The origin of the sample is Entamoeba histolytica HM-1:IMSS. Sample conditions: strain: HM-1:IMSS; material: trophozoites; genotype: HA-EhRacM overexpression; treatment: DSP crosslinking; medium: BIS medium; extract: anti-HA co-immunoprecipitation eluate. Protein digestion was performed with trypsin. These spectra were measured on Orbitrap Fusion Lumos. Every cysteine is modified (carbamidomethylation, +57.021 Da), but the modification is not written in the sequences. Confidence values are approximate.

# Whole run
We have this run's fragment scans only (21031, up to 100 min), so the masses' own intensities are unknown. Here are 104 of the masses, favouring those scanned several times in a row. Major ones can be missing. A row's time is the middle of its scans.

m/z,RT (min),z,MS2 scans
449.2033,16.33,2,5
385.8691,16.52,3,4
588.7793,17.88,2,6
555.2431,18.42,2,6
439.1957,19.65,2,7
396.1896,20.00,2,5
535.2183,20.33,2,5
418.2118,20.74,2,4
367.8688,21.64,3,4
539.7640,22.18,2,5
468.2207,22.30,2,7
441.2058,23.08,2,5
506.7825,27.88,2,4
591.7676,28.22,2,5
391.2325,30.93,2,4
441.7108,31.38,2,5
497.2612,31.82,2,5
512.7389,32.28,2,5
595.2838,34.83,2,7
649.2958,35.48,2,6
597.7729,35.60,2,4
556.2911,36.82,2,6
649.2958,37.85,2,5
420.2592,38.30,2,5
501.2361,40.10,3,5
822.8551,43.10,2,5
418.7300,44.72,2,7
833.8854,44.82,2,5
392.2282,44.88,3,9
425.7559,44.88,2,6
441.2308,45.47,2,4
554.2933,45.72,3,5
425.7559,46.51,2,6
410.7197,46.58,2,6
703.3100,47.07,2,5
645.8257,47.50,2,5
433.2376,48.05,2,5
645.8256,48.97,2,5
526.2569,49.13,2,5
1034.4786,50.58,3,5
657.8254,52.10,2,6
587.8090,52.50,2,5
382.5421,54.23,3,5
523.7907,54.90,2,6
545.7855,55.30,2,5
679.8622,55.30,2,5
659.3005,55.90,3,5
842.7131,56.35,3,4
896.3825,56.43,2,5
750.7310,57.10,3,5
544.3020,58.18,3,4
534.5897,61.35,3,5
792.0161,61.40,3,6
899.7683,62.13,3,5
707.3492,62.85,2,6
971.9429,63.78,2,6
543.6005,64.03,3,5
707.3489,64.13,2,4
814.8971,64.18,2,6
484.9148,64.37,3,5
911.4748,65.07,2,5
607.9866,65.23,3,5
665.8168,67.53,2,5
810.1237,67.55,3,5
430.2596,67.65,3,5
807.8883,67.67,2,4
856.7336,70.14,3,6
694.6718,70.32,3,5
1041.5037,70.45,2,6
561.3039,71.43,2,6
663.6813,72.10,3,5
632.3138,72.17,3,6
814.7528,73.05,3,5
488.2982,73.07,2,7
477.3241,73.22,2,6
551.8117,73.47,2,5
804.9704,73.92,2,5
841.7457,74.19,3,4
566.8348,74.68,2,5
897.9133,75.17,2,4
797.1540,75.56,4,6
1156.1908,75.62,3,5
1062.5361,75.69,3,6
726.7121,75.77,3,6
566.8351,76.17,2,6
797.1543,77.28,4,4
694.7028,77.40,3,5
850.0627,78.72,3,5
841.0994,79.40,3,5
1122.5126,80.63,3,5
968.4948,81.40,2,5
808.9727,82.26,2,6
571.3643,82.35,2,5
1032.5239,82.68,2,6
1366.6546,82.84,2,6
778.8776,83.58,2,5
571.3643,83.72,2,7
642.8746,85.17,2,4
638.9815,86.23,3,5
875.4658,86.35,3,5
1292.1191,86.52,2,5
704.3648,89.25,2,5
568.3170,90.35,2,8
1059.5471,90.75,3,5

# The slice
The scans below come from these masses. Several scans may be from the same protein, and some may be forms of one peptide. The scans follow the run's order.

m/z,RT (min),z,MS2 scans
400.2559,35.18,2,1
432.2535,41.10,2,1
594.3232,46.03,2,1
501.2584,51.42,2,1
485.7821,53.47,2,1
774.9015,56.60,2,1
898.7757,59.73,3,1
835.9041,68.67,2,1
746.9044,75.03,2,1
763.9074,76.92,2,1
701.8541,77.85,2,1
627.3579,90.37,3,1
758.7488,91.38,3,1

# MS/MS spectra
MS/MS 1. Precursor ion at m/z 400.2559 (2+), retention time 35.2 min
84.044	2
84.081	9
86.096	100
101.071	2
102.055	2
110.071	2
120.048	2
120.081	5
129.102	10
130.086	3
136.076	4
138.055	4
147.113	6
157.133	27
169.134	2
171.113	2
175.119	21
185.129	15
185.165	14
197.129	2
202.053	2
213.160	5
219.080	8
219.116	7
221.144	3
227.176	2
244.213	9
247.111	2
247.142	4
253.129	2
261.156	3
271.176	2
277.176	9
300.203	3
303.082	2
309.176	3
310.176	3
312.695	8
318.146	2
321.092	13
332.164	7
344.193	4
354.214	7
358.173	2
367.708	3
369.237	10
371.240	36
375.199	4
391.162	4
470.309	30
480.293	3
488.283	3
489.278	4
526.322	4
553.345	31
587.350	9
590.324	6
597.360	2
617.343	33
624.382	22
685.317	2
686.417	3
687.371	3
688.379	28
Candidates, best first:
#1 IVVLNNK 0.99
Source protein: Nucleolar complex protein 2 homolog, putative (EHI_105790, C4M9H6)
Labelled peaks: Imm-K-NH3 84.081 | Imm-L/I 86.096 | y1-H2O 129.102 | y1-NH3 130.086 | y1 147.113 | a2 185.165 | b2 213.160 | y2 261.156 | y3-NH3 358.173 | y3 375.199 | y4 488.283 | y5 587.350 | y6 686.417
Likely co-fragmented peptide: LAM[Oxidation]VPVR (2+, m/z 401.24): y1 175.119 | b2 185.129 | b3 332.164 | y3 371.240 | y4 470.309 | y5 617.343 | y6 688.379

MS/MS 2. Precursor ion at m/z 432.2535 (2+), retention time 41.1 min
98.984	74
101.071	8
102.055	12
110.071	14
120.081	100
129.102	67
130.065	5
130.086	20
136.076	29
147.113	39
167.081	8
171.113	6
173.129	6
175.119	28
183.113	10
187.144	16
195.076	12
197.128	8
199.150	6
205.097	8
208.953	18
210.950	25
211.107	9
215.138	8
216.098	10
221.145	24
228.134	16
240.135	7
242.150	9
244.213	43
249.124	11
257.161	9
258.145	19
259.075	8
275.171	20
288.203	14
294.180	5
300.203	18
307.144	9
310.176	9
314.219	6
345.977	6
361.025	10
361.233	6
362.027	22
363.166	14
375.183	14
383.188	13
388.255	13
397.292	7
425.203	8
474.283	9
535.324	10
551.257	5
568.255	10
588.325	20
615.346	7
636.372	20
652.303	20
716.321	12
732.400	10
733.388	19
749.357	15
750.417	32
Candidates, best first:
#1 INTFIQK 0.99
Source protein: Nucleolar complex protein 2 homolog, putative (EHI_105790, C4M9H6)
Labelled peaks: Imm-Q 101.071 | Imm-F 120.081 | y1-H2O 129.102 | y1-NH3 130.086 | y1 147.113 | b2-NH3 211.107 | b2 228.134 | y2-H2O 257.161 | y2-NH3 258.145 | y2 275.171 | y5-NH3++ 310.176 | internal-NTF 363.166 | y3 388.255 | y4 535.324 | y5 636.372 | y6-H2O 732.400 | y6-NH3 733.388 | y6 750.417

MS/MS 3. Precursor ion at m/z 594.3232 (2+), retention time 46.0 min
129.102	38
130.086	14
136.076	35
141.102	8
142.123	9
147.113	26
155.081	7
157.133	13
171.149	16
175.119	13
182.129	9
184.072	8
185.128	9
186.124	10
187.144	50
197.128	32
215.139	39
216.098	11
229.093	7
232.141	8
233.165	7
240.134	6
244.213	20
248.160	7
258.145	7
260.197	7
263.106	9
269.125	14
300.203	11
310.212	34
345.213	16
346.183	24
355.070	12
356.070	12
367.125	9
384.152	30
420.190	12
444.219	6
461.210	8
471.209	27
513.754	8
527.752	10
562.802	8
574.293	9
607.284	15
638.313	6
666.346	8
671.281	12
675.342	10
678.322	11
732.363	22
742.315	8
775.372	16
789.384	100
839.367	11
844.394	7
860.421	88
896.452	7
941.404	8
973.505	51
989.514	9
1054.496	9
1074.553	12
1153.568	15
Candidates, best first:
#1 ITLAGGTIDNGR 0.99
Source protein: Protein phosphatase, putative (EHI_110320, C4LU84)
Labelled peaks: internal-LA-CO 157.133 | y1 175.119 | internal-LA 185.128 | a2 187.144 | b2-H2O 197.128 | b2 215.139 | internal-GGT 216.098 | y2 232.141 | b3-H2O 310.212 | y3 346.183 | y4 461.210 | y5 574.293 | y6 675.342 | y7 732.363 | y8 789.384 | y9 860.421 | y10 973.505 | y11 1074.553

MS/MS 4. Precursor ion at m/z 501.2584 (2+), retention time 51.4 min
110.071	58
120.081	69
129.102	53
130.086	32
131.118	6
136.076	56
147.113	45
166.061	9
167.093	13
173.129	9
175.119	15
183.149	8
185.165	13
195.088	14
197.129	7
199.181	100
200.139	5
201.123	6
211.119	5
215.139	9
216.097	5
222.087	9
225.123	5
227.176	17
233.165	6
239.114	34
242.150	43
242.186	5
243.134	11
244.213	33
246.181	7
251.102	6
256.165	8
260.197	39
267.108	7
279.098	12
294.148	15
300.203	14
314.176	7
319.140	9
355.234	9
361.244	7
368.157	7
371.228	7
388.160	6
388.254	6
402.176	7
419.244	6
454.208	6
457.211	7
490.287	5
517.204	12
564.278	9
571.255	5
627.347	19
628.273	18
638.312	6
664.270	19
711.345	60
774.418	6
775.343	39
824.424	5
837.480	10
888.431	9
Candidates, best first:
#1 IIFGNYM[Oxidation]K 0.99
Source protein: Nucleolar complex protein 2 homolog, putative (EHI_105790, C4M9H6)
Labelled peaks: Imm-F 120.081 | y1-H2O 129.102 | y1-NH3 130.086 | Imm-Y 136.076 | y1 147.113 | a2 199.181 | b2 227.176 | y2 294.148 | internal-FGN 319.140 | y3 457.211 | y5-CH4SO 564.278 | y4 571.255 | y5 628.273 | y6-CH4SO 711.345 | y6 775.343 | y7-CH4SO 824.424 | y7 888.431

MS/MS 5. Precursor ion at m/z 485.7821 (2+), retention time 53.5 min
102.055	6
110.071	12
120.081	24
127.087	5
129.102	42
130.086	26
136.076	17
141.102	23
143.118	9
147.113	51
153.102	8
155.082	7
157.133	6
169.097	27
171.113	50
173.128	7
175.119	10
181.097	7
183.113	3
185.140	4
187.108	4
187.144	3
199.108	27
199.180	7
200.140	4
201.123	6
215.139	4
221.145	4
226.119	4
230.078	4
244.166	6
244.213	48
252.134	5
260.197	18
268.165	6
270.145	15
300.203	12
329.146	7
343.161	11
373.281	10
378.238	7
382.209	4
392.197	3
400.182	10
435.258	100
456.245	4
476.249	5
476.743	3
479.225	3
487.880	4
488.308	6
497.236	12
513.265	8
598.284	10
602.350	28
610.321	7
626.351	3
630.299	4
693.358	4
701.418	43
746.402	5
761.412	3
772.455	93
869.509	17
Candidates, best first:
#1 TPAVNDLLK 0.99
Source protein: Protein phosphatase, putative (EHI_110320, C4LU84)
Labelled peaks: y1-H2O 129.102 | y1-NH3 130.086 | internal-PA-CO 141.102 | y1 147.113 | internal-PA 169.097 | a2 171.113 | b2-H2O 181.097 | b2 199.108 | internal-ND 230.078 | b3-H2O 252.134 | y2 260.197 | internal-PAV 268.165 | b3 270.145 | internal-VND 329.146 | internal-NDL 343.161 | y3 373.281 | internal-PAVN 382.209 | internal-AVND 400.182 | y8++ 435.258 | internal-NDLL 456.245 | y4 488.308 | internal-PAVND 497.236 | b6 598.284 | y5 602.350 | internal-PAVNDL 610.321 | b7-H2O 693.358 | y6 701.418 | y7 772.455 | y8 869.509

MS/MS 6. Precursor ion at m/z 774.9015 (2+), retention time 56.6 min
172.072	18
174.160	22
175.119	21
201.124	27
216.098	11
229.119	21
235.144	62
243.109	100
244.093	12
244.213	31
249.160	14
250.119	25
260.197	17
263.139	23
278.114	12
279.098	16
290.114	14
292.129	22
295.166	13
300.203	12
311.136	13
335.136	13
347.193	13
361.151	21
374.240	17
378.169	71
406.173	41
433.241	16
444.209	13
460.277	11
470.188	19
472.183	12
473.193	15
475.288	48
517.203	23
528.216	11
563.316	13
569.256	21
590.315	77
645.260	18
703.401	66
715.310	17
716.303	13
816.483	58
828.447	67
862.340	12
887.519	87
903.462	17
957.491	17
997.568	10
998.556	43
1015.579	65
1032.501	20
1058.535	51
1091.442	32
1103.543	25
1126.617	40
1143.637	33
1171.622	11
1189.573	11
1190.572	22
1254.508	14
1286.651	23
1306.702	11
Candidates, best first:
#1 AGNYQQALIDTNIK 0.99
Source protein: Protein phosphatase, putative (EHI_110320, C4LU84)
Labelled peaks: internal-GN 172.072 | internal-ID-CO 201.124 | internal-TN 216.098 | internal-ID 229.119 | b3 243.109 | internal-NY-CO 250.119 | y2 260.197 | internal-NY 278.114 | internal-YQ 292.129 | internal-GNY 335.136 | y3 374.240 | b4 406.173 | internal-IDTN 444.209 | y4 475.288 | b5-NH3 517.203 | y10-H2O++ 563.316 | y5 590.315 | b6-NH3 645.260 | y6 703.401 | b7-H2O 715.310 | b7-NH3 716.303 | y7 816.483 | y8 887.519 | y9-H2O 997.568 | y9-NH3 998.556 | y9 1015.579 | y10-NH3 1126.617 | y10 1143.637 | y11 1306.702
Likely co-fragmented peptide: VYDITEPNEEVIK (2+, m/z 774.89): b2 263.139 | b3 378.169 | y7 828.447 | y8 957.491 | y9 1058.535 | y10 1171.622 | y11 1286.651

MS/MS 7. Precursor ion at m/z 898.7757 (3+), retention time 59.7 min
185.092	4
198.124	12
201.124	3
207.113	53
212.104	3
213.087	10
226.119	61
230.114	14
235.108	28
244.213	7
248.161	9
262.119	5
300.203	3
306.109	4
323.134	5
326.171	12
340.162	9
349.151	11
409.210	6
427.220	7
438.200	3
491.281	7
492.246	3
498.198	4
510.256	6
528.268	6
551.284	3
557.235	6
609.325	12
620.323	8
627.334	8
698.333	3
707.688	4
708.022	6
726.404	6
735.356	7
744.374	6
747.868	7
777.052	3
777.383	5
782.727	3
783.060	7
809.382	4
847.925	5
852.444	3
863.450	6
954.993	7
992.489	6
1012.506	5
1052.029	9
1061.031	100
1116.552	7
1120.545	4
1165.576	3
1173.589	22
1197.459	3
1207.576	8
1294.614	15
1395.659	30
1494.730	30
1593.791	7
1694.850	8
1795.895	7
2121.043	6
Candidates, best first:
#1 SFNPQPDITTVVTSSQEKDEGSVTK 0.99
Source protein: Protein phosphatase, putative (EHI_110320, C4LU84)
Labelled peaks: internal-PD-CO 185.092 | internal-PQ-CO 198.124 | internal-TV 201.124 | a2 207.113 | internal-NP 212.104 | internal-PD 213.087 | internal-PQ 226.119 | b2 235.108 | y2 248.161 | internal-FN 262.119 | internal-PDI 326.171 | internal-NPQ 340.162 | b3 349.151 | internal-PDIT 427.220 | internal-PQPD 438.200 | y5 491.281 | internal-PDITT 528.268 | internal-PQPDI 551.284 | b5-NH3 557.235 | y6 620.323 | internal-PDITTV 627.334 | y13++ 698.333 | y7 735.356 | y14++ 747.868 | y22+++ 782.727 | y22+++ isotope 783.060 | y16++ 847.925 | y8 863.450 | y18++ 954.993 | y9 992.489 | y19++ 1012.506 | y20-H2O++ 1052.029 | y20++ 1061.031 | y21-NH3++ 1116.552 | y10 1120.545 | y22++ 1173.589 | y11 1207.576 | y12 1294.614 | y13 1395.659 | y14 1494.730 | y15 1593.791 | y16 1694.850 | y17 1795.895 | y20 2121.043

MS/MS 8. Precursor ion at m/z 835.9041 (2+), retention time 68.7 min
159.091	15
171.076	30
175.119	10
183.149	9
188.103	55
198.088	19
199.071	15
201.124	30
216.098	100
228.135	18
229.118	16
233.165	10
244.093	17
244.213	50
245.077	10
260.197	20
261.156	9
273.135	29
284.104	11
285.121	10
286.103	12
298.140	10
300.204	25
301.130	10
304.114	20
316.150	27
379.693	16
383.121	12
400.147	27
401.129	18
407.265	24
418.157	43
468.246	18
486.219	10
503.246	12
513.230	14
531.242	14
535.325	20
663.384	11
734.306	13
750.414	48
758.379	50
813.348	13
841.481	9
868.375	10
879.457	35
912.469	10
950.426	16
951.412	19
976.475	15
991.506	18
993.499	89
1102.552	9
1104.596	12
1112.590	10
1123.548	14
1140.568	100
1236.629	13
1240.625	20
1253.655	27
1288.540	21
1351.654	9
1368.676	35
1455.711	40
Candidates, best first:
#1 NTSDLFNESQQFIK 0.99
Source protein: Nucleolar complex protein 2 homolog, putative (EHI_105790, C4M9H6)
Labelled peaks: a2 188.103 | b2-H2O 198.088 | b2-NH3 199.071 | internal-DL-CO 201.124 | b2 216.098 | internal-DL 229.118 | internal-NE 244.093 | y2 260.197 | b3-H2O 285.121 | b3-NH3 286.103 | internal-SDL-H2O 298.140 | internal-TSD 304.114 | internal-SDL 316.150 | b4-H2O 400.147 | b4-NH3 401.129 | y3 407.265 | b4 418.157 | a5 503.246 | b5-H2O 513.230 | b5 531.242 | y4 535.325 | y5 663.384 | y6 750.414 | y7 879.457 | y8-NH3 976.475 | y8 993.499 | y9-NH3 1123.548 | y9 1140.568 | y10-NH3 1236.629 | y10 1253.655 | y11-NH3 1351.654 | y11 1368.676 | y12 1455.711

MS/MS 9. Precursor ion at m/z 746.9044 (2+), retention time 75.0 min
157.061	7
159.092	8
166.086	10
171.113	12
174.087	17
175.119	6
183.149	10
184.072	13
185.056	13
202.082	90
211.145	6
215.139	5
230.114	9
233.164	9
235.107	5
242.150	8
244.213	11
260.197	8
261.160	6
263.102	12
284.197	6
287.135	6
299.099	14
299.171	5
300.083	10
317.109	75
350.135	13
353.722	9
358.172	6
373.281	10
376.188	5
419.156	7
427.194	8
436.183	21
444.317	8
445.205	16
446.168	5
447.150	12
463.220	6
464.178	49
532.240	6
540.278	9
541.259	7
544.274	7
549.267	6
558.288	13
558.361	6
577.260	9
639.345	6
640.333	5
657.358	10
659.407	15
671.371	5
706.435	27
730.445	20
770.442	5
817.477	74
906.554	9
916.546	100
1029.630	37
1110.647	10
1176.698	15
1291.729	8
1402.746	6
Candidates, best first:
#1 NSDFIVSATNALIK 0.99
Source protein: Nucleolar complex protein 2 homolog, putative (EHI_105790, C4M9H6)
Labelled peaks: a2 174.087 | b2-H2O 184.072 | b2-NH3 185.056 | b2 202.082 | internal-FI-CO 233.164 | internal-DF-CO 235.107 | y2 260.197 | internal-FI 261.160 | internal-DF 263.102 | internal-ATN 287.135 | b3-H2O 299.099 | internal-NAL 299.171 | b3-NH3 300.083 | b3 317.109 | internal-SDF 350.135 | internal-ATNA 358.172 | y3 373.281 | internal-DFI 376.188 | a4 436.183 | y4 444.317 | b4-H2O 446.168 | b4-NH3 447.150 | internal-SDFI 463.220 | b4 464.178 | a5 549.267 | y5 558.361 | b5 577.260 | y6 659.407 | y7 730.445 | y8 817.477 | y9 916.546 | y10 1029.630 | y11 1176.698 | y12 1291.729

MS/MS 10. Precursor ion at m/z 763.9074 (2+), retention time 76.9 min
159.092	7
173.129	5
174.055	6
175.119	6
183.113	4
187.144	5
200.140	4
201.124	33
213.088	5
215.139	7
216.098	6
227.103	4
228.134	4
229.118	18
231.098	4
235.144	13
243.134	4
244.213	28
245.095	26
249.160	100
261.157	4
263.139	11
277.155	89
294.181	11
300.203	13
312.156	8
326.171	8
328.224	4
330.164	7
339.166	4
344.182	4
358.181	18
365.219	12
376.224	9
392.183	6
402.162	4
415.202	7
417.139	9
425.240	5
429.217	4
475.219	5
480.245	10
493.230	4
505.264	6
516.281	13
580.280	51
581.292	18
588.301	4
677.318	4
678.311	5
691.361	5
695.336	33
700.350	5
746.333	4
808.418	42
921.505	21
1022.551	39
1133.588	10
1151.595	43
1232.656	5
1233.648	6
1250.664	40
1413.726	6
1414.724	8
Candidates, best first:
#1 IYVETLLNTDAFK 0.99
Source protein: Protein phosphatase, putative (EHI_110320, C4LU84)
Labelled peaks: internal-TL-CO 187.144 | internal-LN-CO 200.140 | internal-VE-CO 201.124 | internal-ET-H2O 213.088 | internal-TL 215.139 | internal-NT 216.098 | internal-LN 228.134 | internal-VE 229.118 | internal-ET 231.098 | internal-YV-CO 235.144 | a2 249.160 | internal-YV 263.139 | b2 277.155 | y2 294.181 | internal-VET-H2O 312.156 | internal-ETL-H2O 326.171 | internal-TLL 328.224 | internal-VET 330.164 | y6-H2O++ 339.166 | internal-ETL 344.182 | y3 365.219 | b3 376.224 | internal-YVE 392.183 | internal-NTDA 402.162 | y4 480.245 | internal-YVET 493.230 | b4 505.264 | y5 581.292 | b5-H2O 588.301 | y6-H2O 677.318 | y6-NH3 678.311 | y6 695.336 | y7 808.418 | y8 921.505 | y9 1022.551 | y10-H2O 1133.588 | y10 1151.595 | y11-H2O 1232.656 | y11 1250.664 | y12 1413.726 | y12 isotope 1414.724

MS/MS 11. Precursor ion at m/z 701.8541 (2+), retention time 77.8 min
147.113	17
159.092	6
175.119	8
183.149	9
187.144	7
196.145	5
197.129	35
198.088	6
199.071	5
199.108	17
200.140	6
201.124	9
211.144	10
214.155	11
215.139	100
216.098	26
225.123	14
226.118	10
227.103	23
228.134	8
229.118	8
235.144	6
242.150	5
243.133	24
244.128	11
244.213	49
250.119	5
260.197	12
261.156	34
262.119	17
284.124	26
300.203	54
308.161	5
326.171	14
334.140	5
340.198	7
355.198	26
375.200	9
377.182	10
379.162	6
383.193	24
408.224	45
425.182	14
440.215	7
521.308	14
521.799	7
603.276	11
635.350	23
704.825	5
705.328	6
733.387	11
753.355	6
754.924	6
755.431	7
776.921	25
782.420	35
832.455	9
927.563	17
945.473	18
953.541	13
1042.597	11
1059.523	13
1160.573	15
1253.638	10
Candidates, best first:
#1 ELTNYFNIFNK 0.99
Source protein: Nucleolar complex protein 2 homolog, putative (EHI_105790, C4M9H6)
Labelled peaks: y1 147.113 | internal-TN-H2O 198.088 | internal-NI-CO 200.140 | a2 215.139 | internal-TN 216.098 | b2-H2O 225.123 | internal-NI 228.134 | b2 243.133 | y2-NH3 244.128 | y2 261.156 | internal-FN 262.119 | b3-H2O 326.171 | internal-FNI 375.200 | internal-TNY 379.162 | y3 408.224 | internal-NYF 425.182 | b4-H2O 440.215 | y4 521.308 | b5-H2O 603.276 | y5 635.350 | y6 782.420 | y8 1059.523 | y9 1160.573

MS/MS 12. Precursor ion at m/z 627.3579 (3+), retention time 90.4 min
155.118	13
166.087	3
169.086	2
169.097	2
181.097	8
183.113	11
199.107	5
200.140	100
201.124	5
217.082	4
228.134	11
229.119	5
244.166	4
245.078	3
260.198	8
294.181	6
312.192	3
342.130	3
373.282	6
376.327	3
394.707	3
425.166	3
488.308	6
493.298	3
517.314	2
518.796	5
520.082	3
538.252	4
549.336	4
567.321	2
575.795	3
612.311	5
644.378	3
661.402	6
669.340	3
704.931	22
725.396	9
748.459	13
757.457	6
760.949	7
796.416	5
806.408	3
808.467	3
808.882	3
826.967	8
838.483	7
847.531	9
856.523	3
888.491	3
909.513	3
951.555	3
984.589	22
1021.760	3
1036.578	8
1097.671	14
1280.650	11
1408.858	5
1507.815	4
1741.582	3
Candidates, best first:
#1 NIDEPTILHVFIDIIK 0.99
Source protein: Nucleolar complex protein 2 homolog, putative (EHI_105790, C4M9H6)
Labelled peaks: internal-PT-H2O 181.097 | internal-PT 199.107 | a2 200.140 | internal-ID-CO 201.124 | internal-DE-CO 217.082 | b2 228.134 | internal-ID 229.119 | internal-DE 245.078 | y2 260.198 | internal-PTI-H2O 294.181 | internal-PTI 312.192 | internal-DEP 342.130 | y3 373.282 | y4 488.308 | y9++ 549.336 | internal-PTILHV 661.402 | y12++ 704.931 | y6 748.459 | y14++ 826.967 | y7 847.531 | y8 984.589 | y9 1097.671 | y12 1408.858

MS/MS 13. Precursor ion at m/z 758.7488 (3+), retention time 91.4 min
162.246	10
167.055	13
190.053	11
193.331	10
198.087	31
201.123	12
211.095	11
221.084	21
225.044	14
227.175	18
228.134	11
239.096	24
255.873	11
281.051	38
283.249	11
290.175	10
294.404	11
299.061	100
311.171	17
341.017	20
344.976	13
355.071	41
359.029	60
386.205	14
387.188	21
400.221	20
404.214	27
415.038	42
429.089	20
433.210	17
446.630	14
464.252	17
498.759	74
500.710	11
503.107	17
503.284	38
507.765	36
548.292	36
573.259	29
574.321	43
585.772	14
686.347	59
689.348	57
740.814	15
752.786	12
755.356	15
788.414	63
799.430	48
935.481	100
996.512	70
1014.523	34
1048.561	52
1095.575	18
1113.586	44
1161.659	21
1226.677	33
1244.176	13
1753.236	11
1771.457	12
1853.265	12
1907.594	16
Candidates, best first:
#1 KGNDSALLQSVLLFVDAVQEK 0.99
Source protein: Nucleolar complex protein 2 homolog, putative (EHI_105790, C4M9H6)
Labelled peaks: internal-LL 227.175 | internal-VQ 228.134 | y3-H2O 386.205 | y3-NH3 387.188 | b8++ 400.221 | y3 404.214 | internal-FVDA 433.210 | b9++ 464.252 | b10-H2O++ 498.759 | y4 503.284 | b10++ 507.765 | b11-H2O++ 548.292 | b6 573.259 | y5 574.321 | b7 686.347 | y6 689.348 | y7 788.414 | b8 799.430 | y8 935.481 | b10-H2O 996.512 | b10 1014.523 | y9 1048.561 | b11-H2O 1095.575 | b11 1113.586 | y10 1161.659 | b12 1226.677

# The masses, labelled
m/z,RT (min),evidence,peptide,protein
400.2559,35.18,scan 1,IVVLNNK,"Nucleolar complex protein 2 homolog, putative (C4M9H6)"
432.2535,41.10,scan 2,INTFIQK,"Nucleolar complex protein 2 homolog, putative (C4M9H6)"
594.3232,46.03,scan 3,ITLAGGTIDNGR,"Protein phosphatase, putative (C4LU84)"
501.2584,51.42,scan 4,IIFGNYM[Oxidation]K,"Nucleolar complex protein 2 homolog, putative (C4M9H6)"
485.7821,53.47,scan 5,TPAVNDLLK,"Protein phosphatase, putative (C4LU84)"
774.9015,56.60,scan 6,AGNYQQALIDTNIK,"Protein phosphatase, putative (C4LU84)"
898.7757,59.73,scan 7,SFNPQPDITTVVTSSQEKDEGSVTK,"Protein phosphatase, putative (C4LU84)"
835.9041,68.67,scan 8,NTSDLFNESQQFIK,"Nucleolar complex protein 2 homolog, putative (C4M9H6)"
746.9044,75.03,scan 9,NSDFIVSATNALIK,"Nucleolar complex protein 2 homolog, putative (C4M9H6)"
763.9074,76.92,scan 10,IYVETLLNTDAFK,"Protein phosphatase, putative (C4LU84)"
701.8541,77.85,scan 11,ELTNYFNIFNK,"Nucleolar complex protein 2 homolog, putative (C4M9H6)"
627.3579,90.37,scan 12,NIDEPTILHVFIDIIK,"Nucleolar complex protein 2 homolog, putative (C4M9H6)"
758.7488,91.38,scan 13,KGNDSALLQSVLLFVDAVQEK,"Nucleolar complex protein 2 homolog, putative (C4M9H6)"

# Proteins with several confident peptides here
- Scans 1, 2, 4, 8, 9, 11, 12 and 13: 8 peptides of Nucleolar complex protein 2 homolog, putative (EHI_105790, C4M9H6). These scans cover residues 93-113, 156-171, 229-236, 244-257, 416-440 and 464-477 of its 508 residues.
- Scans 3, 5, 6, 7 and 10: 5 peptides of Protein phosphatase, putative (EHI_110320, C4LU84). These scans cover residues 75-101, 108-116, 188-199 and 310-334 of its 334 residues.